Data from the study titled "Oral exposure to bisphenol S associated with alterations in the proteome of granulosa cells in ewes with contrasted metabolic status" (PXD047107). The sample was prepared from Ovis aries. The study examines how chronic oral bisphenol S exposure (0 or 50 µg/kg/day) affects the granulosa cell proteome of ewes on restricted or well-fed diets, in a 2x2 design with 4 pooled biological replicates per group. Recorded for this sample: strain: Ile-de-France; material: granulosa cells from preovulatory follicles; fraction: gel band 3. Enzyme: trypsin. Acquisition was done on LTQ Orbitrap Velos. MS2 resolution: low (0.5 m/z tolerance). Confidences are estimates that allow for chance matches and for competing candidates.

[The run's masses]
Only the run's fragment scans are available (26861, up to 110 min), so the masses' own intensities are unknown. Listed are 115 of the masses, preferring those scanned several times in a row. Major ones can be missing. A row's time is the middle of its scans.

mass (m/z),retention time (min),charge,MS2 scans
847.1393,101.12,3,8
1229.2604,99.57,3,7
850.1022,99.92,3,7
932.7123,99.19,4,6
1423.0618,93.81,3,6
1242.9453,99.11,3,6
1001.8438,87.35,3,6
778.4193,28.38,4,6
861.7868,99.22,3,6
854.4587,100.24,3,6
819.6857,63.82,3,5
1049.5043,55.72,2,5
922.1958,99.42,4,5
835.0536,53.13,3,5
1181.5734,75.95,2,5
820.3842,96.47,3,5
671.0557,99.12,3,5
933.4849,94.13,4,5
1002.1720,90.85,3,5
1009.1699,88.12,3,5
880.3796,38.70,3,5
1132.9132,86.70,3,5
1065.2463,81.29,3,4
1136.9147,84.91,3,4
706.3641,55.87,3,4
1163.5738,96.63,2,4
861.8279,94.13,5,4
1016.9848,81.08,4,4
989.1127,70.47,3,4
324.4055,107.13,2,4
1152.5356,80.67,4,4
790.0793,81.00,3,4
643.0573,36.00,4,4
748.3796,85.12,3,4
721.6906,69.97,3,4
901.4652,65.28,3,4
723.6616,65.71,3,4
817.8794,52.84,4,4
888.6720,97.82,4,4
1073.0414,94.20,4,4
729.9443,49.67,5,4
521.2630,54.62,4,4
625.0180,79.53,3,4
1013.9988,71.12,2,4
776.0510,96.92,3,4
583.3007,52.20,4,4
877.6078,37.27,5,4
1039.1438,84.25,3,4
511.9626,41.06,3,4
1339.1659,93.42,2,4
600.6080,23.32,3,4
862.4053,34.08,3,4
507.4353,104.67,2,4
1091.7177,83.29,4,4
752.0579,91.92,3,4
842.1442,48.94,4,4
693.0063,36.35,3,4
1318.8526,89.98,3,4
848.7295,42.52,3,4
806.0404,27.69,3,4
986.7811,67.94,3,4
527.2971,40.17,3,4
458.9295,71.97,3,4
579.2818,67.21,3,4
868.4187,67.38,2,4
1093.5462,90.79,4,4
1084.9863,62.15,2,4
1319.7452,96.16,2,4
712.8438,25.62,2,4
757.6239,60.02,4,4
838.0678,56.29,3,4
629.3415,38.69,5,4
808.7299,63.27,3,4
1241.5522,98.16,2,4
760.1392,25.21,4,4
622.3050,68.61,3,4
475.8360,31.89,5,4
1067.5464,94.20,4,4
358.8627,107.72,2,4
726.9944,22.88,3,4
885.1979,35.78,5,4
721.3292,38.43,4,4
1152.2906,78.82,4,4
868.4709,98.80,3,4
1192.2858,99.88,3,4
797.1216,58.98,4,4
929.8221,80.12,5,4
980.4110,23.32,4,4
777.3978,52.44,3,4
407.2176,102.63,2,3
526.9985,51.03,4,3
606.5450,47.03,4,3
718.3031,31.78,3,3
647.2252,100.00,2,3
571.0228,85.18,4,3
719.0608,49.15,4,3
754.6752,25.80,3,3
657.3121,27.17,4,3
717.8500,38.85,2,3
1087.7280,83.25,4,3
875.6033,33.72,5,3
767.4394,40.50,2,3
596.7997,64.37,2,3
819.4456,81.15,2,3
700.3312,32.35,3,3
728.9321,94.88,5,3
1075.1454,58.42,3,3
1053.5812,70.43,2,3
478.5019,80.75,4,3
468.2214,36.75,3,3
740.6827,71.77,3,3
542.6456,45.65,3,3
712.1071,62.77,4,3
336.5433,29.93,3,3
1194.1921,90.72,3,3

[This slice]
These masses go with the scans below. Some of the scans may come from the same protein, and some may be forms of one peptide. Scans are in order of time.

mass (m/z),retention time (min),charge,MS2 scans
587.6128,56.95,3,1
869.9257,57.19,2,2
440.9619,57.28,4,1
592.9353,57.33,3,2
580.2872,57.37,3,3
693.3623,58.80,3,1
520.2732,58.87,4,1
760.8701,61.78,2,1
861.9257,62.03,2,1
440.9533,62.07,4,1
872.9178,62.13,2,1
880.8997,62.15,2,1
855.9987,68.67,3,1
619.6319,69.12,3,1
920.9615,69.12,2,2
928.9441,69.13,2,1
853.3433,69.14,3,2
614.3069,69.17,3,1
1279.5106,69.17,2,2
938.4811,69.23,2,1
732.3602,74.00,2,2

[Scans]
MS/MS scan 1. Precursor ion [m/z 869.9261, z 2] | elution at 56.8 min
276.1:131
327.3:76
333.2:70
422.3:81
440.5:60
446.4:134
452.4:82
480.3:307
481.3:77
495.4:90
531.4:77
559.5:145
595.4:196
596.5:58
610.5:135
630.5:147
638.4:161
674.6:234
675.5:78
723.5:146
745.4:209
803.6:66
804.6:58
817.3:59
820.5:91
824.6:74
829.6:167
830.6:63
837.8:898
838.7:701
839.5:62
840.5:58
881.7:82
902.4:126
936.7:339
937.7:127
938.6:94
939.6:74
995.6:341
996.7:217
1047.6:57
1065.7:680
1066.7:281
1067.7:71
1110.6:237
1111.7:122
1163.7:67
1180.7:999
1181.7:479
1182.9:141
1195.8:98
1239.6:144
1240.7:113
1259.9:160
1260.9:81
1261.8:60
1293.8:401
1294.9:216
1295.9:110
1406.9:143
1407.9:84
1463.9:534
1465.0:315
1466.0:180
Annotated peaks:
m/z 480.3: y4
m/z 595.4: y5 +D
m/z 723.5: y6 +Q
m/z 837.8: y7 +N
m/z 936.7: y8 +V
m/z 1065.7: y9 +E
m/z 1180.7: y10 +D
m/z 1293.8: y11 +I
m/z 1406.9: y12 +L
m/z 1463.9: y13 +G
m/z 446.4: b4
m/z 559.5: b5 +I
m/z 674.6: b6 +D
m/z 803.6: b7 +E
m/z 1259.9: b11
m/z 630.5: b11^2
m/z 820.5: y7-NH3
m/z 1047.6: y9-H2O
m/z 1163.7: y10-NH3
m/z 638.4: y11-H2O^2
m/z 531.4: a5
m/z 481.3: y4+i
m/z 596.5: y5+i
m/z 675.5: b6+i
m/z 937.7: y8+i
m/z 1066.7: y9+i
m/z 1181.7: y10+i
m/z 1260.9: b11+i
m/z 1294.9: y11+i
m/z 1407.9: y12+i
m/z 1465.0: y13+i
Interpretation: M[Oxidation]KGLIDEVNQDFTGR
How sure: 99%
Other possibilities: -
From: Fibrinogen alpha chain (FGA, A0AC11E6W8)

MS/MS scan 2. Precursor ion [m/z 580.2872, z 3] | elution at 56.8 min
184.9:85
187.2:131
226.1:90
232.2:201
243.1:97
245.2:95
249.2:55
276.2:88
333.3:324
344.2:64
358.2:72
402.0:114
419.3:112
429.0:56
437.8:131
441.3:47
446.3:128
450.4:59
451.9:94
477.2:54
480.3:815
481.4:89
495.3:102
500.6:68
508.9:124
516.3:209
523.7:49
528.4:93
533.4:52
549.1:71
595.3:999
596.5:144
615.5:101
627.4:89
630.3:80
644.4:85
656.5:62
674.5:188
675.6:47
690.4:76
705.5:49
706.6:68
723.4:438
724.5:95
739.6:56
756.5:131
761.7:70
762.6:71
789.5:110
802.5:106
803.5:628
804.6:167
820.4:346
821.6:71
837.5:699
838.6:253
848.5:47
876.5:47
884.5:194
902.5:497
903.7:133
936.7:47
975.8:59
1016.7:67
The same neutral mass as scan 1, in a different charge state and at about the same time. The peaks in common include that scan's b6, b7, b11^2, y4, y5, y6, y7 and y8.
Annotated peaks:
m/z 232.2: y2 +GR
m/z 480.3: y4 +FT
m/z 595.3: y5 +D
m/z 723.4: y6 +Q
m/z 837.5: y7 +N
m/z 419.3: y7^2
m/z 936.7: y8 +V
m/z 533.4: y9^2 +E
m/z 276.2: b2 +M[Oxidation]K
m/z 446.3: b4 +GL
m/z 674.5: b6 +ID
m/z 803.5: b7 +E
m/z 902.5: b8 +V
m/z 451.9: b8^2
m/z 1016.7: b9 +N
m/z 508.9: b9^2
m/z 630.3: b11^2 +QD
m/z 705.5: y6-H2O
m/z 820.4: y7-NH3
m/z 656.5: b6-H2O
m/z 884.5: b8-H2O
m/z 333.3: y3 or b3
m/z 481.4: y4+i
m/z 596.5: y5+i
m/z 675.6: b6+i
m/z 724.5: y6+i
m/z 804.6: b7+i
m/z 821.6: y7-NH3+i
m/z 838.6: y7+i
m/z 903.7: b8+i
Interpretation: M[Oxidation]KGLIDEVNQDFTGR
How sure: 99%
Other possibilities: -
From: Fibrinogen alpha chain (FGA, A0AC11E6W8)

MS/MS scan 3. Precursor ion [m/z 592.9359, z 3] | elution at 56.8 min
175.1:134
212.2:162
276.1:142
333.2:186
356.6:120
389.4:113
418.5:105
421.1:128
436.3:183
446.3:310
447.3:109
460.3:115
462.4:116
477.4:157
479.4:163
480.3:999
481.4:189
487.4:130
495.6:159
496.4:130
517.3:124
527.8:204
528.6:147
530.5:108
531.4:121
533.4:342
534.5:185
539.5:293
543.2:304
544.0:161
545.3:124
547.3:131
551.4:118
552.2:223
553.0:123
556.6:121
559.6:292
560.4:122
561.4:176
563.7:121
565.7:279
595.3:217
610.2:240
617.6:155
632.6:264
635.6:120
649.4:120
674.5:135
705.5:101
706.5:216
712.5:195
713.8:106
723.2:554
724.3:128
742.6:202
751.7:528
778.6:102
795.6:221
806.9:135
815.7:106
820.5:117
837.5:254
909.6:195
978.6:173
Against scan 2, this peptide measures about 37.95 Da heavier. The peaks in common include scan 2's b2, b4, y4, y5, y7 and y9^2. Shifted by that mass, divided by the ion's charge: that scan's b9^2 to 527.8, b11^2 to 649.4.
Annotated peaks:
m/z 175.1: y1 +R
m/z 480.3: y4 +FTG
m/z 595.3: y5 +D
m/z 837.5: y7 +NQ
m/z 533.4: y9^2 +EV
m/z 751.7: y13^2
m/z 815.7: y14^2 +K
m/z 276.1: b2 +M[Oxidation]K
m/z 446.3: b4 +GL
m/z 527.8: b9^2
m/z 649.4: b11^2 +QD
m/z 531.4: a5
m/z 333.2: y3 or b3
m/z 723.2: y12^2 or b12^2
m/z 447.3: b4+i
m/z 481.4: y4+i
Interpretation: M[Oxidation]KGLIDEVNQDFTGR and a calcium ion in place of two protons (+37.947 Da), position not fixed by the fragments
How sure: 90%
Other possibilities: -
From: Fibrinogen alpha chain (FGA, A0AC11E6W8)

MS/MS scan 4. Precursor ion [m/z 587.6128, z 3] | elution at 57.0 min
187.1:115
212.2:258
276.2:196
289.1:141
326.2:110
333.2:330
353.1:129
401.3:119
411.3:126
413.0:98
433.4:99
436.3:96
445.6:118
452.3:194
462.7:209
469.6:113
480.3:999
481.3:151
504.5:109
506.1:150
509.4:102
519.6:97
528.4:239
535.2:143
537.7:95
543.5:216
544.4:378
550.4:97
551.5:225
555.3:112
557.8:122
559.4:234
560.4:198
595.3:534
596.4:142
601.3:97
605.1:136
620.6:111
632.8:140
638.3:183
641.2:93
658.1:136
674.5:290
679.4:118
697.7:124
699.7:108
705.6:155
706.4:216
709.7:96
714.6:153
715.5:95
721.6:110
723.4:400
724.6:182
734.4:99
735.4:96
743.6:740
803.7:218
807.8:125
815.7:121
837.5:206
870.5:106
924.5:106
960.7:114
Compared with scan 2, this peptide measures about 21.98 Da heavier. Recurring here: that scan's b2, y4, y5, y6 and y7. Shifted by that mass, divided by the ion's charge: scan 2's b8 to 924.5, b8^2 to 462.7, b11^2 to 641.2, y9^2 to 544.4.
Annotated peaks:
m/z 480.3: y4
m/z 595.3: y5 +D
m/z 723.4: y6 +Q
m/z 837.5: y7 +N
m/z 544.4: y9^2 +E[Cation:Na]V
m/z 743.6: y13^2
m/z 276.2: b2 +M[Oxidation]K
m/z 559.4: b5 +GLI
m/z 924.5: b8 +DE[Cation:Na]V
m/z 462.7: b8^2
m/z 641.2: b11^2 +NQD
m/z 333.2: y3 or b3
m/z 481.3: y4+i
m/z 596.4: y5+i
m/z 724.6: y6+i
Interpretation: M[Oxidation]KGLIDEVNQDFTGR with a sodium ion in place of a proton (+21.982 Da) (unlocalised)
How sure: 90%
Other possibilities: -
From: Fibrinogen alpha chain (FGA, A0AC11E6W8)

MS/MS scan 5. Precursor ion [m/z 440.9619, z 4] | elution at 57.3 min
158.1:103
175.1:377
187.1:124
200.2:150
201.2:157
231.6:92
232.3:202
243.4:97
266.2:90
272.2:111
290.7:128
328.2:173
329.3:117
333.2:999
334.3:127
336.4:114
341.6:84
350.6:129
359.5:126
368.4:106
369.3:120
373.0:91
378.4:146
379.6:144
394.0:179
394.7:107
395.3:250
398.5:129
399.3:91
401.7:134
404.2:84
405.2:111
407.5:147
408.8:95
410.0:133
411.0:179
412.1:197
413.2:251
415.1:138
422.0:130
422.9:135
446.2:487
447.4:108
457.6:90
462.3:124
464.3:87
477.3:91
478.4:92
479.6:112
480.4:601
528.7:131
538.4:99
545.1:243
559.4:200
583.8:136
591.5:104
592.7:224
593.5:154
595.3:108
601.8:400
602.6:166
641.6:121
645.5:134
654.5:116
Same neutral mass as scan 4, in a different charge state and at about the same time. The peaks in common include that scan's b5, y4 and y5.
Annotated peaks:
m/z 175.1: y1 +R
m/z 232.3: y2 +G
m/z 480.4: y4 +FT
m/z 595.3: y5 +D
m/z 601.8: y10^2
m/z 446.2: b4
m/z 559.4: b5 +I
m/z 413.2: b7^2 +DE[Cation:Na]
m/z 583.8: b10^2 +VNQ
m/z 333.2: y3 or b3
m/z 447.4: b4+i
Interpretation: M[Oxidation]KGLIDEVNQDFTGR with a sodium ion in place of a proton (+21.982 Da); the site is not settled
How sure: 90%
Other possibilities: -
From: Fibrinogen alpha chain (FGA, A0AC11E6W8)

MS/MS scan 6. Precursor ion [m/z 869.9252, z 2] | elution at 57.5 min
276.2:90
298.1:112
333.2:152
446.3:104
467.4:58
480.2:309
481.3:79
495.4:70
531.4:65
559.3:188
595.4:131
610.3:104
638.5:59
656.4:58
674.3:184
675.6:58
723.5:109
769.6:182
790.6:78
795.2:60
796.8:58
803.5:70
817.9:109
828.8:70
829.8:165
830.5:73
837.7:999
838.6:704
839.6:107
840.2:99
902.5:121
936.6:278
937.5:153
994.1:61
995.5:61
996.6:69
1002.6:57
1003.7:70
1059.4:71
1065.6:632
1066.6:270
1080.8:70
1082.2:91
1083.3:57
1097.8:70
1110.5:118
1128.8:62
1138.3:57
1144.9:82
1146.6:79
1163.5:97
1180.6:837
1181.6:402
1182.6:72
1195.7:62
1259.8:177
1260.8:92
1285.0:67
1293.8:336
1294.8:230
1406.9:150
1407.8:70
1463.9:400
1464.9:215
The same precursor as scan 1. Recurring here: that scan's y5, y6, y7, y8, y9, y10, y11 and y13.
Annotated peaks:
m/z 480.2: y4
m/z 595.4: y5 +D
m/z 723.5: y6 +Q
m/z 837.7: y7 +N
m/z 936.6: y8 +V
m/z 1065.6: y9 +E
m/z 1180.6: y10 +D
m/z 1293.8: y11 +I
m/z 1463.9: y13 +GL
m/z 796.8: y14^2 +K
m/z 276.2: b2 +M[Oxidation]K
m/z 446.3: b4 +GL
m/z 559.3: b5 +I
m/z 674.3: b6 +D
m/z 803.5: b7 +E
m/z 902.5: b8 +V
m/z 1144.9: b10 +NQ
m/z 1259.8: b11 +D
m/z 1163.5: y10-NH3
m/z 638.5: y11-H2O^2
m/z 656.4: b6-H2O
m/z 531.4: a5
m/z 333.2: y3 or b3
m/z 1406.9: y12 or b12
m/z 481.3: y4+i
m/z 937.5: y8+i
m/z 1066.6: y9+i
m/z 1181.6: y10+i
m/z 1260.8: b11+i
m/z 1294.8: y11+i
m/z 1464.9: y13+i
Interpretation: M[Oxidation]KGLIDEVNQDFTGR
How sure: 99%
Other possibilities: -
From: Fibrinogen alpha chain (FGA, A0AC11E6W8)

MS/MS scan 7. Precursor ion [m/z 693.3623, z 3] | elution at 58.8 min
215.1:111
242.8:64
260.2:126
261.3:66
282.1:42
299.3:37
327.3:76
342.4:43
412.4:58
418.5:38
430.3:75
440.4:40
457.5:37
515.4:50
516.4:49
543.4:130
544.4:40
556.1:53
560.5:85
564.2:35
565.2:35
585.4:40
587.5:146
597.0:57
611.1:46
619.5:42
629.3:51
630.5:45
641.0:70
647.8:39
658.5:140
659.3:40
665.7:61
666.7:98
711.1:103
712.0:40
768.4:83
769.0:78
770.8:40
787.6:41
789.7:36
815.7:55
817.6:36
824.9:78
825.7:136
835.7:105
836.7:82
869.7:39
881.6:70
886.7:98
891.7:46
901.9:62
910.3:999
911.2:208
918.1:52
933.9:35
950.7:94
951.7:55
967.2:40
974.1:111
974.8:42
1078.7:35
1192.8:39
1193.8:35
Annotated peaks:
m/z 587.5: y5
m/z 835.7: y7 +FT
m/z 950.7: y8 +D
m/z 1078.7: y9 +Q
m/z 1192.8: y10 +N
m/z 597.0: y10^2
m/z 711.1: y12^2 +EV
m/z 768.4: y13^2 +D
m/z 824.9: y14^2 +I
m/z 881.6: y15^2 +L
m/z 910.3: y16^2 +G
m/z 974.1: y17^2 +K
m/z 260.2: b2 +MK
m/z 430.3: b4 +GL
m/z 543.4: b5 +I
m/z 658.5: b6 +D
m/z 787.6: b7 +E
m/z 886.7: b8 +V
m/z 817.6: y7-H2O
m/z 299.3: b3-H2O
m/z 412.4: b4-H2O
m/z 515.4: a5
m/z 630.5: a6
m/z 544.4: b5+i
m/z 951.7: y8+i
m/z 1193.8: y10+i
Interpretation: MKGLIDEVNQDFTGRINK
How sure: 99%
Other possibilities: -
From: Fibrinogen alpha chain (FGA, A0AC11E6W8)

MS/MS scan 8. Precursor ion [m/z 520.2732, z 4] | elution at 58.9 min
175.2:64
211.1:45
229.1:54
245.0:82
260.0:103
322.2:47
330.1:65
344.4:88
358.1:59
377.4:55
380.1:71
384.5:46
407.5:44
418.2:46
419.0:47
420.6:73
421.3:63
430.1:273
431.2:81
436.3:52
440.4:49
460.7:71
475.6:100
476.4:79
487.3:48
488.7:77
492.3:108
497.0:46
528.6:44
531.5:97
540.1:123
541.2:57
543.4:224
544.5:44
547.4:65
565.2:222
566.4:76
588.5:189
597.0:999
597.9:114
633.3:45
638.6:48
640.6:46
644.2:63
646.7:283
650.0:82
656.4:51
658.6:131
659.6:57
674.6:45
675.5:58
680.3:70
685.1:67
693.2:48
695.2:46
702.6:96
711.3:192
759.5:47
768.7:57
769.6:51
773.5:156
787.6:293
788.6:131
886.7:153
Same neutral mass as scan 7, in a different charge state and at about the same time. Shared peaks include scan 7's b5, b6, b7, b8, y10^2, y12^2 and y13^2.
Annotated peaks:
m/z 540.1: y9^2
m/z 597.0: y10^2 +N
m/z 646.7: y11^2 +V
m/z 711.3: y12^2 +E
m/z 768.7: y13^2 +D
m/z 650.0: y17^3
m/z 543.4: b5
m/z 658.6: b6 +D
m/z 787.6: b7 +E
m/z 886.7: b8 +V
m/z 565.2: b10^2 +NQ
m/z 544.5: b5+i
m/z 659.6: b6+i
m/z 788.6: b7+i
Interpretation: MKGLIDEVNQDFTGRINK
How sure: 99%
Other possibilities: -
From: Fibrinogen alpha chain (FGA, A0AC11E6W8)

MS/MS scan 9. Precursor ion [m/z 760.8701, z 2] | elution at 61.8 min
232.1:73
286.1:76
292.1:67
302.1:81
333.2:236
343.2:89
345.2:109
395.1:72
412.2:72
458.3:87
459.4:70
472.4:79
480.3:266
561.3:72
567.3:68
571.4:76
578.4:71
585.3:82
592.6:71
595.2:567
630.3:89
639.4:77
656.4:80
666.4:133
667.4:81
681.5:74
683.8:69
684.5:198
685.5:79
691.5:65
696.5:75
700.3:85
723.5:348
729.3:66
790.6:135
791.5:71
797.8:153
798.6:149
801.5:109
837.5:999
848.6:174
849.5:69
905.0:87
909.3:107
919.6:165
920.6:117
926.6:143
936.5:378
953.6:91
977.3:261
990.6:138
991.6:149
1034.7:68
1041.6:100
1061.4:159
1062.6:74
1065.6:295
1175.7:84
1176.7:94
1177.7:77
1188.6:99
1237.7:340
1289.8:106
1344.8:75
Against scan 6, this peptide measures about 218.11 Da lighter. Recurring here: scan 6's y4, y5, y6, y7, y8 and y9. Shifted by that mass: that scan's b7 to 585.3 (b5 here), b8 to 684.5 (b6 here), b10 to 926.6 (b8 here), b11 to 1041.6 (b9 here).
Annotated peaks:
m/z 232.1: y2 +GR
m/z 333.2: y3 +T
m/z 480.3: y4 +F
m/z 595.2: y5 +D
m/z 723.5: y6 +Q
m/z 837.5: y7 +N
m/z 936.5: y8 +V
m/z 1065.6: y9 +E
m/z 1237.7: y10 +D[Carbamidomethyl]
m/z 585.3: b5
m/z 684.5: b6 +V
m/z 798.6: b7 +N
m/z 926.6: b8 +Q
m/z 1041.6: b9 +D
m/z 1188.6: b10 +F
m/z 1289.8: b11 +T
m/z 578.4: y5-NH3
m/z 919.6: y8-NH3
m/z 567.3: b5-H2O
m/z 666.4: b6-H2O
m/z 656.4: a6
m/z 685.5: b6+i
m/z 920.6: y8-NH3+i
Interpretation: GLID[Carbamidomethyl]EVNQDFTGR
How sure: 55%
Other possibilities: [Carbamidomethyl]-GLIDEVNQDFTGR, probability 10%; GLIDE[Carbamidomethyl]VNQDFTGR, probability 5%; other, probability 30%
The fragments leave the site open.
From: Fibrinogen alpha chain (FGA, A0AC11E6W8), if the peptide is right

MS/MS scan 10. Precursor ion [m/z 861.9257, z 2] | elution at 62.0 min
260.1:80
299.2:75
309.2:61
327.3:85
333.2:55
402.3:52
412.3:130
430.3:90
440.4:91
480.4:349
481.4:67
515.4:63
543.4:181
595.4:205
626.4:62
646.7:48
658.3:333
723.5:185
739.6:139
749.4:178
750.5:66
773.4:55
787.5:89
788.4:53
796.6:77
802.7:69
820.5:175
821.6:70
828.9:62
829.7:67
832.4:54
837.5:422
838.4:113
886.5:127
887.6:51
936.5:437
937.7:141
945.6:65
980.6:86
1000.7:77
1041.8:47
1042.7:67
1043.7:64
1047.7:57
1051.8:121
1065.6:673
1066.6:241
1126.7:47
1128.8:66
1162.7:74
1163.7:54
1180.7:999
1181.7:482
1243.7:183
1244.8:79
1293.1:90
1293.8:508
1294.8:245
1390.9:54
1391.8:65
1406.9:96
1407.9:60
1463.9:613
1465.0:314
Relative to scan 6, this peptide measures about 16.00 Da lighter. The peaks in common include scan 6's y6, y7, y8, y9, y10, y11, y13 and y14^2. Shifted by that mass: that scan's b4 to 430.3, b5 to 543.4, b6 to 658.3, b7 to 787.5, b8 to 886.5.
Annotated peaks:
m/z 333.2: y3 +TGR
m/z 480.4: y4 +F
m/z 595.4: y5 +D
m/z 723.5: y6 +Q
m/z 837.5: y7 +N
m/z 936.5: y8 +V
m/z 1065.6: y9 +E
m/z 1180.7: y10 +D
m/z 1293.8: y11 +I
m/z 1406.9: y12 +L
m/z 1463.9: y13 +G
m/z 796.6: y14^2 +K
m/z 430.3: b4
m/z 543.4: b5 +I
m/z 658.3: b6 +D
m/z 787.5: b7 +E
m/z 886.5: b8 +V
m/z 1000.7: b9 +N
m/z 1128.8: b10 +Q
m/z 1243.7: b11 +D
m/z 1390.9: b12 +F
m/z 820.5: y7-NH3
m/z 1047.7: y9-H2O
m/z 1162.7: y10-H2O
m/z 299.2: b3-H2O
m/z 412.3: b4-H2O
m/z 402.3: a4
m/z 515.4: a5
m/z 481.4: y4+i
m/z 788.4: b7+i
m/z 821.6: y7-NH3+i
m/z 838.4: y7+i
m/z 887.6: b8+i
m/z 937.7: y8+i
m/z 1066.6: y9+i
m/z 1163.7: y10-H2O+i
m/z 1181.7: y10+i
m/z 1244.8: b11+i
m/z 1294.8: y11+i
m/z 1407.9: y12+i
m/z 1465.0: y13+i
Interpretation: MKGLIDEVNQDFTGR
How sure: 99%
Other possibilities: -
From: Fibrinogen alpha chain (FGA, A0AC11E6W8)

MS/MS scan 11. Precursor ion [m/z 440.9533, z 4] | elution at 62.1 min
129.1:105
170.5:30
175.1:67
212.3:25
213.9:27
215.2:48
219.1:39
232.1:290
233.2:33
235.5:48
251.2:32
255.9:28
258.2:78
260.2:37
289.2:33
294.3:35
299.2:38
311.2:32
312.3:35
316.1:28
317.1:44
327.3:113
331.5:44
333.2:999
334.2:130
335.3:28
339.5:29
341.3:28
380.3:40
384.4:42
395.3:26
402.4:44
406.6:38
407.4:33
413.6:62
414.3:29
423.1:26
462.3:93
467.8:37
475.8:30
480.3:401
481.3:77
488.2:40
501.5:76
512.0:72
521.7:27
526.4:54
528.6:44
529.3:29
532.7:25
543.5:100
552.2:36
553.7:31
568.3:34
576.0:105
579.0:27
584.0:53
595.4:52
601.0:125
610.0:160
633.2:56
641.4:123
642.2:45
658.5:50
Relative to scan 3, this peptide measures about 16.00 Da lighter. Shared peaks include that scan's y1, y4 and y5. Moved by the same mass: that scan's b2 to 260.2.
Annotated peaks:
m/z 175.1: y1 +R
m/z 232.1: y2 +G
m/z 333.2: y3 +T
m/z 480.3: y4 +F
m/z 595.4: y5 +D
m/z 610.0: y10^2
m/z 260.2: b2 +MK
m/z 658.5: b6
m/z 462.3: y4-H2O
m/z 601.0: y10-H2O^2
m/z 299.2: b3-H2O
m/z 526.4: b5-NH3
m/z 543.5: b5 or y9-H2O^2
m/z 641.4: b11^2 or b6-NH3
m/z 481.3: y4+i
Interpretation: MKGLIDEVNQDFTGR with a calcium ion in place of two protons (+37.947 Da); the site is not settled
How sure: 90%
Other possibilities: -
From: Fibrinogen alpha chain (FGA, A0AC11E6W8)

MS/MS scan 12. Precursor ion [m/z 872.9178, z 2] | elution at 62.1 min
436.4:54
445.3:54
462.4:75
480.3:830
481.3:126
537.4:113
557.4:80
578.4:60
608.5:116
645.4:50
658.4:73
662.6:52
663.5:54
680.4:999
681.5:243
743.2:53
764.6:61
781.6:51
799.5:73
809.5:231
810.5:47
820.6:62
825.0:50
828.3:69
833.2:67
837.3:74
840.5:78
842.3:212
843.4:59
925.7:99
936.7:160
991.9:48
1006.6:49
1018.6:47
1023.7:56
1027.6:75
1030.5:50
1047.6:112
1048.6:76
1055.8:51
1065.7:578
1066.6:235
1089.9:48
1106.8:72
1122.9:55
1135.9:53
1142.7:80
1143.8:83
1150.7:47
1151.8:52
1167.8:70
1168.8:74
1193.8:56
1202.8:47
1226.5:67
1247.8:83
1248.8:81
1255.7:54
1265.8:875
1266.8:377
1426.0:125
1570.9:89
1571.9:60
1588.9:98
Compared with scan 10, the neutral mass is about 21.98 Da heavier. Shared peaks include scan 10's y4, y8 and y9. Shifted by that mass: scan 10's b6 to 680.4, b7 to 809.5, b10 to 1150.7, b11 to 1265.8, y10 to 1202.8.
Annotated peaks:
m/z 480.3: y4
m/z 936.7: y8
m/z 1065.7: y9 +E
m/z 1202.8: y10 +D[Cation:Na]
m/z 658.4: y11^2 +I
m/z 680.4: b6
m/z 809.5: b7 +E
m/z 1150.7: b10 +VNQ
m/z 1265.8: b11 +D
m/z 1570.9: b14 +FTG
m/z 462.4: y4-H2O
m/z 578.4: y5-NH3
m/z 820.6: y7-NH3
m/z 1047.6: y9-H2O
m/z 662.6: b6-H2O
m/z 663.5: b6-NH3
m/z 1247.8: b11-H2O
m/z 781.6: a7
m/z 481.3: y4+i
m/z 681.5: b6+i
m/z 810.5: b7+i
m/z 1066.6: y9+i
m/z 1248.8: b11-H2O+i
m/z 1266.8: b11+i
m/z 1571.9: b14+i
Interpretation: MKGLIDEVNQDFTGR with a sodium ion in place of a proton (+21.982 Da); the site is not settled
How sure: 90%
Other possibilities: -
From: Fibrinogen alpha chain (FGA, A0AC11E6W8)

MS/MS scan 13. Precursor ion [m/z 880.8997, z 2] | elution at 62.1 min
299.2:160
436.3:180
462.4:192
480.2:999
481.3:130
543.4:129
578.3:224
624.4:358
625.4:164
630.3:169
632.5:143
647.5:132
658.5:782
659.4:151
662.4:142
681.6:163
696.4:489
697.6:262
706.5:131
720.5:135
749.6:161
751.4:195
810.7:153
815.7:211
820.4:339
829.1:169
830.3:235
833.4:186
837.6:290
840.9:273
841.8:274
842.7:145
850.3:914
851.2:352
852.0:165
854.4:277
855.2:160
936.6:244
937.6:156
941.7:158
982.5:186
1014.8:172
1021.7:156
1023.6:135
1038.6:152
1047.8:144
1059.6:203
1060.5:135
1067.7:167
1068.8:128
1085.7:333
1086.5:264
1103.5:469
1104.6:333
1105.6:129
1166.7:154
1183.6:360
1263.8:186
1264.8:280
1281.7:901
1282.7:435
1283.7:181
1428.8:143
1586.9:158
Compared with scan 3, the neutral mass is about 16.00 Da lighter. Recurring here: that scan's y4, y7, y13^2 and y14^2.
Annotated peaks:
m/z 480.2: y4
m/z 837.6: y7 +NQD
m/z 936.6: y8 +V
m/z 1103.5: y9 +E[Cation:Ca]
m/z 751.4: y13^2
m/z 815.7: y14^2 +K
m/z 543.4: b5
m/z 658.5: b6 +D
m/z 1038.6: b9 +E[Cation:Ca]VN
m/z 1166.7: b10 +Q
m/z 1281.7: b11 +D
m/z 1428.8: b12 +F
m/z 1586.9: b14 +TG
m/z 462.4: y4-H2O
m/z 578.3: y5-NH3
m/z 706.5: y6-NH3
m/z 299.2: b3-H2O
m/z 1263.8: b11-H2O
m/z 1264.8: b11-NH3
m/z 481.3: y4+i
m/z 659.4: b6+i
m/z 937.6: y8+i
m/z 1104.6: y9+i
m/z 1282.7: b11+i
Interpretation: MKGLIDEVNQDFTGR, carrying a calcium ion in place of two protons (+37.947 Da) at an undetermined site
How sure: 90%
Other possibilities: -
From: Fibrinogen alpha chain (FGA, A0AC11E6W8)

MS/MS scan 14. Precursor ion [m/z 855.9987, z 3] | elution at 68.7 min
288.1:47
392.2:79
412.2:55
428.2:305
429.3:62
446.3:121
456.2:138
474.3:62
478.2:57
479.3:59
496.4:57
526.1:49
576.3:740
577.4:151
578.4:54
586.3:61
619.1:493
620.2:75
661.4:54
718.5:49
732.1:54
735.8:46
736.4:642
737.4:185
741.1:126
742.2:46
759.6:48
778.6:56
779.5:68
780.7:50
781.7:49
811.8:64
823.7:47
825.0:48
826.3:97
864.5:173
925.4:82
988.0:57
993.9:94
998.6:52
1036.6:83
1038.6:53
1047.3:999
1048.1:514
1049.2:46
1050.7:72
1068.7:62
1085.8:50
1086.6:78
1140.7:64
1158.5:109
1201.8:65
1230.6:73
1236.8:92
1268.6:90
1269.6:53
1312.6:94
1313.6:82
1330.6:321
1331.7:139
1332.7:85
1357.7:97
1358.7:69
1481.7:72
Annotated peaks:
m/z 392.2: y3 +GC[Carbamidomethyl]R
m/z 479.3: y4 +S
m/z 576.3: y5 +P
m/z 736.4: y6 +C[Carbamidomethyl]
m/z 864.5: y7 +K
m/z 1050.7: y9 +GE
m/z 1236.8: y10 +W
m/z 619.1: y10^2
m/z 741.1: y12^2 +ED
m/z 998.6: y16^2
m/z 1047.3: y17^2 +P
m/z 288.1: b3 +ETG
m/z 474.3: b4 +W
m/z 1086.6: b9
m/z 1330.6: b11 +ED
m/z 456.2: b4-H2O
m/z 1312.6: b11-H2O
m/z 446.3: a4
m/z 577.4: y5+i
m/z 737.4: y6+i
m/z 1313.6: b11-H2O+i
m/z 1331.7: b11+i
Interpretation: ETGWPFC[Carbamidomethyl]ADEDWGEKC[Carbamidomethyl]PSGC[Carbamidomethyl]R with a sodium ion in place of a proton (+21.982 Da) (unlocalised)
How sure: 90%
Other possibilities: -
From: Fibrinogen alpha chain (FGA, A0AC11E6W8)

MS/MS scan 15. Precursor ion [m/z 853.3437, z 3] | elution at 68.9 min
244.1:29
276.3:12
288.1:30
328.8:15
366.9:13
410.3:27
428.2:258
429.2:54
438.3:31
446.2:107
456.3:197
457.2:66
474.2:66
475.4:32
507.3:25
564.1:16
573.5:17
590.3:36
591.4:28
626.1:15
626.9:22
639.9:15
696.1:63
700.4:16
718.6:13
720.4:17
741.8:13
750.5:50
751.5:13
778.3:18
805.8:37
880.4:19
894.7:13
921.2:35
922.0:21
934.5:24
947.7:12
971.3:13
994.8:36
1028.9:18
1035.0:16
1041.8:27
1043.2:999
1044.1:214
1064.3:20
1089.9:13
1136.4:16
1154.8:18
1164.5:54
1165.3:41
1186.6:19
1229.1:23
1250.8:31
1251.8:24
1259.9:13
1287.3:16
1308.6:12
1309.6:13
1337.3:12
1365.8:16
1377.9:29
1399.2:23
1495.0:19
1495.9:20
Against scan 14, this peptide measures about 7.97 Da lighter. Shared peaks include scan 14's b3 and b4. Shifted by that mass, divided by the ion's charge: scan 14's y17^2 to 1043.2.
Annotated peaks:
m/z 590.3: y5
m/z 750.5: y6 +C[Carbamidomethyl]
m/z 921.2: y15^2
m/z 1043.2: y17^2 +PF
m/z 1164.5: y19^2 +GW
m/z 288.1: b3 +ETG
m/z 474.2: b4 +W
m/z 446.2: a4
m/z 456.3: y11^3 or b4-H2O
m/z 751.5: y6+i
Interpretation: ETGWPFC[Carbamidomethyl]ADEDWGEKC[Carbamidomethyl]PSGC[Carbamidomethyl]R[Methyl]
How sure: 75%
Other possibilities: ETGWPFC[Carbamidomethyl]ADEDWGE[Methyl]KC[Carbamidomethyl]PSGC[Carbamidomethyl]R, probability 5%; other, probability 20%
The fragments leave the site open.
From: Fibrinogen alpha chain (FGA, A0AC11E6W8)

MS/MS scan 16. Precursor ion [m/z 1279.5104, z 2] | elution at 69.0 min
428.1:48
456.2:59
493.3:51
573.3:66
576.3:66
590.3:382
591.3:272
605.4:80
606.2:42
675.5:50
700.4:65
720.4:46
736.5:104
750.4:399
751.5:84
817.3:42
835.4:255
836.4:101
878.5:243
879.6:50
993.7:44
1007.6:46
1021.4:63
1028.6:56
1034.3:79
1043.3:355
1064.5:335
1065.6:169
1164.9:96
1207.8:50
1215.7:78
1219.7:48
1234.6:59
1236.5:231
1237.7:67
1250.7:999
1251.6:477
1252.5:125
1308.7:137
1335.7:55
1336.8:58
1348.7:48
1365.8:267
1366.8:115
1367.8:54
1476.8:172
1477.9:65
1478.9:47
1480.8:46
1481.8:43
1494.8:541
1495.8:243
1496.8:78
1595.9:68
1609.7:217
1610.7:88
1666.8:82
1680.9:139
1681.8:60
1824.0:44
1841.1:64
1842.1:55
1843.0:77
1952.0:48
Annotated peaks:
m/z 493.3: y4
m/z 590.3: y5 +P
m/z 750.4: y6 +C[Carbamidomethyl]
m/z 1007.6: y8 +EK
m/z 1250.7: y10 +WG
m/z 1365.8: y11 +D
m/z 1494.8: y12 +E
m/z 1609.7: y13 +D
m/z 1043.3: y17^2
m/z 1164.9: y19^2 +GW
m/z 1308.7: b11
m/z 573.3: y5-NH3
m/z 1348.7: y11-NH3
m/z 456.2: b4-H2O
m/z 700.4: b6-H2O
m/z 1952.0: b16-NH3
m/z 878.5: b7 or y7
m/z 1064.5: y9 or b9
m/z 1476.8: b12-H2O or y12-H2O
m/z 1680.9: y14 or b14
m/z 751.5: y6+i
m/z 1251.6: y10+i
m/z 1366.8: y11+i
m/z 1495.8: y12+i
m/z 1610.7: y13+i
Interpretation: ETGWPFC[Carbamidomethyl]ADEDWGEKC[Carbamidomethyl]PSGC[Carbamidomethyl]R[Methyl]
How sure: 80%
Other possibilities: other, probability 20%
From: Fibrinogen alpha chain (FGA, A0AC11E6W8), if the peptide is right

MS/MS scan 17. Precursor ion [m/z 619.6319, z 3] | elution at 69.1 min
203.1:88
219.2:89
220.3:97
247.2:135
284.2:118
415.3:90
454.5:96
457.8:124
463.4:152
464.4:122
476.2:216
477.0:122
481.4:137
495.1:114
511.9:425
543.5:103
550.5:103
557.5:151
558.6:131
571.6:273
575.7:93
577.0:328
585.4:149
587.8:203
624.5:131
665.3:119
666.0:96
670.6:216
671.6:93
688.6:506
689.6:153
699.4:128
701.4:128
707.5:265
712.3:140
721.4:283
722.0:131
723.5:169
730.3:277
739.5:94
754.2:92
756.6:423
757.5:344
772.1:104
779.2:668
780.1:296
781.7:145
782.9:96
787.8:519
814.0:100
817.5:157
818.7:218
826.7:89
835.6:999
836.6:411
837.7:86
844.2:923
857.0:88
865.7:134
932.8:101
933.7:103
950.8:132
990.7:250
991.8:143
Annotated peaks:
m/z 688.6: y6
m/z 835.6: y7 +F
m/z 476.2: y8^2 +D
m/z 730.3: y12^2
m/z 787.8: y13^2 +D
m/z 844.2: y14^2 +I
m/z 284.2: b3 +GLI
m/z 665.3: b6 +DE[Cation:Ca]V
m/z 454.5: b8^2 +NQ
m/z 511.9: b9^2 +D
m/z 585.4: b10^2 +F
m/z 817.5: y7-H2O
m/z 689.6: y6+i
m/z 836.6: y7+i
Interpretation: GLIDEVNQDFTGRINK with a calcium ion in place of two protons (+37.947 Da) (unlocalised)
How sure: 90%
Other possibilities: -
From: Fibrinogen alpha chain (FGA, A0AC11E6W8)

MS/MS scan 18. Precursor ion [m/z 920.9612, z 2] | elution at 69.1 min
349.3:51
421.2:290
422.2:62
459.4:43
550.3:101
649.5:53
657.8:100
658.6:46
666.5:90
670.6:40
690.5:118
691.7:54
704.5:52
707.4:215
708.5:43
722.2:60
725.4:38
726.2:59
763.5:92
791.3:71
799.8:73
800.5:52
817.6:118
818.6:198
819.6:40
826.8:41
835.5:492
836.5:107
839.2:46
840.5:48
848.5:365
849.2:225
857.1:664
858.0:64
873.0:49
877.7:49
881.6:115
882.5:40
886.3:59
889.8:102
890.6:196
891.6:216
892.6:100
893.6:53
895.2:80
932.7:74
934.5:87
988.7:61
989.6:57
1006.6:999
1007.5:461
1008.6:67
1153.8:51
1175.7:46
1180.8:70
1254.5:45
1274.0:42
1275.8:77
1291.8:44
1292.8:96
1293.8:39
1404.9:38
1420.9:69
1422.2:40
Compared with scan 8, the neutral mass is about 237.16 Da lighter. Shifted by that mass: scan 8's b6 to 421.2 (b4 here), b7 to 550.3 (b5 here), b8 to 649.5 (b6 here).
Annotated peaks:
m/z 835.5: y7
m/z 1291.8: y11
m/z 1420.9: y12 +E
m/z 421.2: b4
m/z 550.3: b5 +E
m/z 649.5: b6 +V
m/z 763.5: b7 +N
m/z 891.6: b8 +Q
m/z 1006.6: b9 +D
m/z 1153.8: b10 +F
m/z 1254.5: b11 +T
m/z 670.6: y6-H2O
m/z 817.6: y7-H2O
m/z 818.6: y7-NH3
m/z 1175.7: y10-NH3
m/z 422.2: b4+i
m/z 819.6: y7-NH3+i
m/z 836.5: y7+i
m/z 892.6: b8+i
m/z 1007.5: b9+i
Interpretation: GLIDEVNQDFTGRINK and a sodium ion in place of a proton (+21.982 Da), position not fixed by the fragments
How sure: 90%
Other possibilities: -
From: Fibrinogen alpha chain (FGA, A0AC11E6W8)

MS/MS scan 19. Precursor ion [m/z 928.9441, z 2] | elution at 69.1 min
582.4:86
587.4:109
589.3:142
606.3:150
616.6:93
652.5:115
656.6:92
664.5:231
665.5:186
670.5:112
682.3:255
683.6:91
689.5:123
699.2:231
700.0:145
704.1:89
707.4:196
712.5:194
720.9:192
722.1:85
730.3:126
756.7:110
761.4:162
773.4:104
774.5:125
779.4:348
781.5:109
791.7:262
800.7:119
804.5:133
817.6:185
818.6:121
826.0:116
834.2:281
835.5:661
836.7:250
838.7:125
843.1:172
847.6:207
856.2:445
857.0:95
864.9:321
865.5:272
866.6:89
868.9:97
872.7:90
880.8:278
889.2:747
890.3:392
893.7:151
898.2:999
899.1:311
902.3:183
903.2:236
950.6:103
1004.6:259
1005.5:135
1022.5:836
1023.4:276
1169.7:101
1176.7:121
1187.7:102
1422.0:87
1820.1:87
Annotated peaks:
m/z 587.4: y5
m/z 835.5: y7 +FT
m/z 950.6: y8 +D
m/z 779.4: b7
m/z 1022.5: b9 +QD
m/z 1169.7: b10 +F
m/z 856.2: b15^2
m/z 670.5: y6-H2O
m/z 817.6: y7-H2O
m/z 761.4: b7-H2O
m/z 1004.6: b9-H2O
m/z 818.6: y7-H2O+i
m/z 836.7: y7+i
m/z 1005.5: b9-H2O+i
m/z 1023.4: b9+i
Interpretation: GLIDEVNQDFTGRINK + a calcium ion in place of two protons (+37.947 Da) (site open)
How sure: 40%
Other possibilities: other, probability 60%
From: Fibrinogen alpha chain (FGA, A0AC11E6W8), if the peptide is right

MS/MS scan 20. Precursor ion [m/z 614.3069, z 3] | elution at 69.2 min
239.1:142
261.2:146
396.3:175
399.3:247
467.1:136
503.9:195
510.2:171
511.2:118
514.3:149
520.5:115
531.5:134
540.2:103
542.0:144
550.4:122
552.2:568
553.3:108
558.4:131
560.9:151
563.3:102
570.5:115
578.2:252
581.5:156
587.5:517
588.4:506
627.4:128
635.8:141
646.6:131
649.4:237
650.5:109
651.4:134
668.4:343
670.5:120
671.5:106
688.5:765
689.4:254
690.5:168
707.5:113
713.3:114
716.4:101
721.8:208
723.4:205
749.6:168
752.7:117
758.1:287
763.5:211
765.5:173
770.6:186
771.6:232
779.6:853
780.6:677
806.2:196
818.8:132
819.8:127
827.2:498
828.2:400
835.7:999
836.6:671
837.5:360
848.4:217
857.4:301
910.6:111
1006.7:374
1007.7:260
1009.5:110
Same neutral mass as scan 18, in a different charge state and at about the same time. A modification may sit on another residue here, which would move the fragments between the two sites. The peaks in common include scan 18's b5, b6, b7 and b9.
Annotated peaks:
m/z 261.2: y2 +NK
m/z 587.5: y5 +GRI
m/z 688.5: y6 +T
m/z 540.2: y9^2 +QDF
m/z 646.6: y11^2 +VN
m/z 779.6: y13^2 +DE[Cation:Na]
m/z 399.3: b4
m/z 550.4: b5 +E[Cation:Na]
m/z 649.4: b6 +V
m/z 763.5: b7 +N
m/z 1006.7: b9 +QD
m/z 503.9: b9^2
m/z 670.5: y6-H2O
m/z 835.7: y7 or y14^2
m/z 650.5: b6+i
m/z 689.4: y6+i
m/z 1007.7: b9+i
Interpretation: GLIDEVNQDFTGRINK with a sodium ion in place of a proton (+21.982 Da); the site is not settled
How sure: 90%
Other possibilities: -
From: Fibrinogen alpha chain (FGA, A0AC11E6W8)

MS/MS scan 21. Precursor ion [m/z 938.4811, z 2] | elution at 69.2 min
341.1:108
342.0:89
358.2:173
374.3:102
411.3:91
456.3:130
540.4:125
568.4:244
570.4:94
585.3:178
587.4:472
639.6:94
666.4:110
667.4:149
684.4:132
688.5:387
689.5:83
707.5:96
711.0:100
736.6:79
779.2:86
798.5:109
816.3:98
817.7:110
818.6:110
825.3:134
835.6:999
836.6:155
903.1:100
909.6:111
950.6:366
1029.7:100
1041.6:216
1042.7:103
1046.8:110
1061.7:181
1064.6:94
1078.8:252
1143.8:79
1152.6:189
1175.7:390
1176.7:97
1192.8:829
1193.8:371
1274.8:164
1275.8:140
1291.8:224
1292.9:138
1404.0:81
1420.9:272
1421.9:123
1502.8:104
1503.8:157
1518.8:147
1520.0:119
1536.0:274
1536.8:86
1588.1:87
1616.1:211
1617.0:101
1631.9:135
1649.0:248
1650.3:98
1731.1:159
Against scan 17, the neutral mass is about 19.07 Da heavier. The peaks in common include scan 17's y6 and y7. Shifted by that mass: scan 17's b6 to 684.4.
Annotated peaks:
m/z 374.3: y3 +INK
m/z 587.4: y5 +GR
m/z 688.5: y6 +T
m/z 835.6: y7 +F
m/z 950.6: y8 +D
m/z 1078.8: y9 +Q
m/z 1192.8: y10 +N
m/z 1291.8: y11 +V
m/z 1420.9: y12 +E
m/z 711.0: y12^2
m/z 1536.0: y13 +D
m/z 1649.0: y14 +I
m/z 825.3: y14^2
m/z 456.3: b4
m/z 585.3: b5 +E
m/z 684.4: b6 +V
m/z 798.5: b7 +N
m/z 1041.6: b9 +QD
m/z 1502.8: b13
m/z 1616.1: b14 +I
m/z 570.4: y5-NH3
m/z 817.7: y7-H2O
m/z 1061.7: y9-NH3
m/z 1175.7: y10-NH3
m/z 1274.8: y11-NH3
m/z 1518.8: y13-NH3
m/z 1631.9: y14-NH3
m/z 909.6: b8-NH3
m/z 689.5: y6+i
m/z 836.6: y7+i
m/z 1042.7: b9+i
m/z 1176.7: y10-NH3+i
m/z 1193.8: y10+i
m/z 1275.8: y11-NH3+i
m/z 1292.9: y11+i
m/z 1421.9: y12+i
m/z 1520.0: y13-NH3+i
m/z 1536.8: y13+i
m/z 1617.0: b14+i
Interpretation: [Carbamidomethyl]-GLIDEVNQDFTGRINK
How sure: 70%
Other possibilities: other, probability 30%
From: Fibrinogen alpha chain (FGA, A0AC11E6W8), if the peptide is right

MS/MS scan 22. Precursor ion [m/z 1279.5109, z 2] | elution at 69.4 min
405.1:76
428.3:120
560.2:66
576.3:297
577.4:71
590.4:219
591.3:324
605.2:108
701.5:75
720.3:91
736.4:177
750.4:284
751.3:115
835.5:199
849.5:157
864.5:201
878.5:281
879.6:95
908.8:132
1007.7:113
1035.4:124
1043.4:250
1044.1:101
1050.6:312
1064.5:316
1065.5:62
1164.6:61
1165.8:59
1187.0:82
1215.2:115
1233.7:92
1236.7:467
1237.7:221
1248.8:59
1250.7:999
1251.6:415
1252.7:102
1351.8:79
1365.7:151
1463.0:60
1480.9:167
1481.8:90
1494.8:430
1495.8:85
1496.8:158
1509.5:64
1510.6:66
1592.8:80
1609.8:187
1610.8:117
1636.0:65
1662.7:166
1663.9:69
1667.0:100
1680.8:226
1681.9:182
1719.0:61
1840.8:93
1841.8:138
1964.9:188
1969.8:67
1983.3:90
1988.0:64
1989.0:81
Annotated peaks:
m/z 576.3: y5
m/z 750.4: y6 +C[Propionamide]
m/z 1007.7: y8 +EK
m/z 1250.7: y10 +WG
m/z 1365.7: y11 +D
m/z 1494.8: y12 +E
m/z 1609.8: y13 +D
m/z 1680.8: y14 +A
m/z 1840.8: y15 +C[Carbamidomethyl]
m/z 1988.0: y16 +F
m/z 1043.4: y17^2 +P
m/z 1164.6: y19^2 +GW
m/z 1215.2: y20^2 +T
m/z 1233.7: y10-NH3
m/z 1592.8: y13-NH3
m/z 1969.8: y16-H2O
m/z 701.5: b6-NH3
m/z 1662.7: b14-H2O
m/z 1964.9: b16-H2O
m/z 878.5: b7 or y7
m/z 1064.5: y9 or b9
m/z 577.4: y5+i
m/z 751.3: y6+i
m/z 1251.6: y10+i
m/z 1495.8: y12+i
m/z 1610.8: y13+i
m/z 1681.9: y14+i
m/z 1989.0: y16+i
Interpretation: ETGWPFC[Carbamidomethyl]ADEDWGEKC[Propionamide]PSGC[Carbamidomethyl]R
How sure: 90%
Other possibilities: -
From: Fibrinogen alpha chain (FGA, A0AC11E6W8)

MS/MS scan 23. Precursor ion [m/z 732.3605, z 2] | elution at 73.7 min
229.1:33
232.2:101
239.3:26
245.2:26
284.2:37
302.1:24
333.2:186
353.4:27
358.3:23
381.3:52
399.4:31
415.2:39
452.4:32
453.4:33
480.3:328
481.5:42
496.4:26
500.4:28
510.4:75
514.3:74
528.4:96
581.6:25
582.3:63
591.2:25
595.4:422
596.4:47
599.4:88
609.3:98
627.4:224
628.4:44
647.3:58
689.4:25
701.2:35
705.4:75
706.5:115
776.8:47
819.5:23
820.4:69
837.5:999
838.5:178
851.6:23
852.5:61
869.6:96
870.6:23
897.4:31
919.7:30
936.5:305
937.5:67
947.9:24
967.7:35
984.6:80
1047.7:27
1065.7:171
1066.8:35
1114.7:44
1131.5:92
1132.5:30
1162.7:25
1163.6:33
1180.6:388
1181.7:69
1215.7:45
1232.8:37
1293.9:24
Against scan 10, this peptide measures about 259.13 Da lighter. Recurring here: scan 10's y3, y4, y5, y7, y8, y9, y10 and y11. Moved by the same mass: that scan's b5 to 284.2 (b3 here), b6 to 399.4 (b4 here), b7 to 528.4 (b5 here), b8 to 627.4 (b6 here), b10 to 869.6 (b8 here).
Annotated peaks:
m/z 232.2: y2 +GR
m/z 333.2: y3 +T
m/z 480.3: y4 +F
m/z 595.4: y5 +D
m/z 837.5: y7 +NQ
m/z 936.5: y8 +V
m/z 1065.7: y9 +E
m/z 1180.6: y10 +D
m/z 1293.9: y11 +I
m/z 284.2: b3 +GLI
m/z 399.4: b4 +D
m/z 528.4: b5 +E
m/z 627.4: b6 +V
m/z 869.6: b8 +NQ
m/z 984.6: b9 +D
m/z 1131.5: b10 +F
m/z 1232.8: b11 +T
m/z 705.4: y6-H2O
m/z 706.5: y6-NH3
m/z 819.5: y7-H2O
m/z 820.4: y7-NH3
m/z 1047.7: y9-H2O
m/z 1162.7: y10-H2O
m/z 1163.6: y10-NH3
m/z 381.3: b4-H2O
m/z 510.4: b5-H2O
m/z 609.3: b6-H2O
m/z 851.6: b8-H2O
m/z 852.5: b8-NH3
m/z 967.7: b9-NH3
m/z 1114.7: b10-NH3
m/z 1215.7: b11-NH3
m/z 500.4: a5
m/z 599.4: a6
m/z 481.5: y4+i
m/z 596.4: y5+i
m/z 628.4: b6+i
m/z 838.5: y7+i
m/z 870.6: b8+i
m/z 937.5: y8+i
m/z 1066.8: y9+i
m/z 1132.5: b10+i
m/z 1181.7: y10+i
Interpretation: GLIDEVNQDFTGR
How sure: 99%
Other possibilities: -
From: Fibrinogen alpha chain (FGA, A0AC11E6W8)

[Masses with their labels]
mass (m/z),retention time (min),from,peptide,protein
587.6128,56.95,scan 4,M[Oxidation]KGLIDEVNQDFTGR + a sodium ion in place of a proton (+21.982 Da) (site open),FGA
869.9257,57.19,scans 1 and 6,M[Oxidation]KGLIDEVNQDFTGR,FGA
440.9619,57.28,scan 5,M[Oxidation]KGLIDEVNQDFTGR with a sodium ion in place of a proton (+21.982 Da); the site is not settled,FGA
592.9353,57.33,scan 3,"M[Oxidation]KGLIDEVNQDFTGR plus a calcium ion in place of two protons (+37.947 Da), site not determined",FGA
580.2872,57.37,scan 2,M[Oxidation]KGLIDEVNQDFTGR,FGA
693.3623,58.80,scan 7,MKGLIDEVNQDFTGRINK,FGA
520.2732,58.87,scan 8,MKGLIDEVNQDFTGRINK,FGA
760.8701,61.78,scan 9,GLID[Carbamidomethyl]EVNQDFTGR (uncertain),"FGA, if the peptide is right"
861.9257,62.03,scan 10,MKGLIDEVNQDFTGR,FGA
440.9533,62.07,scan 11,"MKGLIDEVNQDFTGR, carrying a calcium ion in place of two protons (+37.947 Da) at an undetermined site",FGA
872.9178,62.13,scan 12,"MKGLIDEVNQDFTGR plus a sodium ion in place of a proton (+21.982 Da), site not determined",FGA
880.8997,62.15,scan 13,"MKGLIDEVNQDFTGR, carrying a calcium ion in place of two protons (+37.947 Da) at an undetermined site",FGA
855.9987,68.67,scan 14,"ETGWPFC[Carbamidomethyl]ADEDWGEKC[Carbamidomethyl]PSGC[Carbamidomethyl]R plus a sodium ion in place of a proton (+21.982 Da), site not determined",FGA
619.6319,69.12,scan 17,"GLIDEVNQDFTGRINK, carrying a calcium ion in place of two protons (+37.947 Da) at an undetermined site",FGA
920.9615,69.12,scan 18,GLIDEVNQDFTGRINK with a sodium ion in place of a proton (+21.982 Da); the site is not settled,FGA
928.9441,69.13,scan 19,GLIDEVNQDFTGRINK with a calcium ion in place of two protons (+37.947 Da) (unlocalised) (only a guess),"FGA, if the peptide is right"
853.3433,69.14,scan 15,ETGWPFC[Carbamidomethyl]ADEDWGEKC[Carbamidomethyl]PSGC[Carbamidomethyl]R[Methyl] (site uncertain),FGA
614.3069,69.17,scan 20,GLIDEVNQDFTGRINK with a sodium ion in place of a proton (+21.982 Da) (unlocalised),FGA
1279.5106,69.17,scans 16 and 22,ETGWPFC[Carbamidomethyl]ADEDWGEKC[Propionamide]PSGC[Carbamidomethyl]R,FGA
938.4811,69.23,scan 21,[Carbamidomethyl]-GLIDEVNQDFTGRINK (uncertain),"FGA, if the peptide is right"
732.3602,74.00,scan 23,GLIDEVNQDFTGR,FGA

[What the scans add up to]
- Scans 1, 2, 3, 4, 5, 6, 7, 8, 10, 11, 12, 13, 14, 15, 17, 18, 20, 22 and 23: 5 peptides of Fibrinogen alpha chain (FGA, A0AC11E6W8). These scans cover residues 78-116 of its 864 residues. Scans 9, 16, 19 and 21 may belong here too.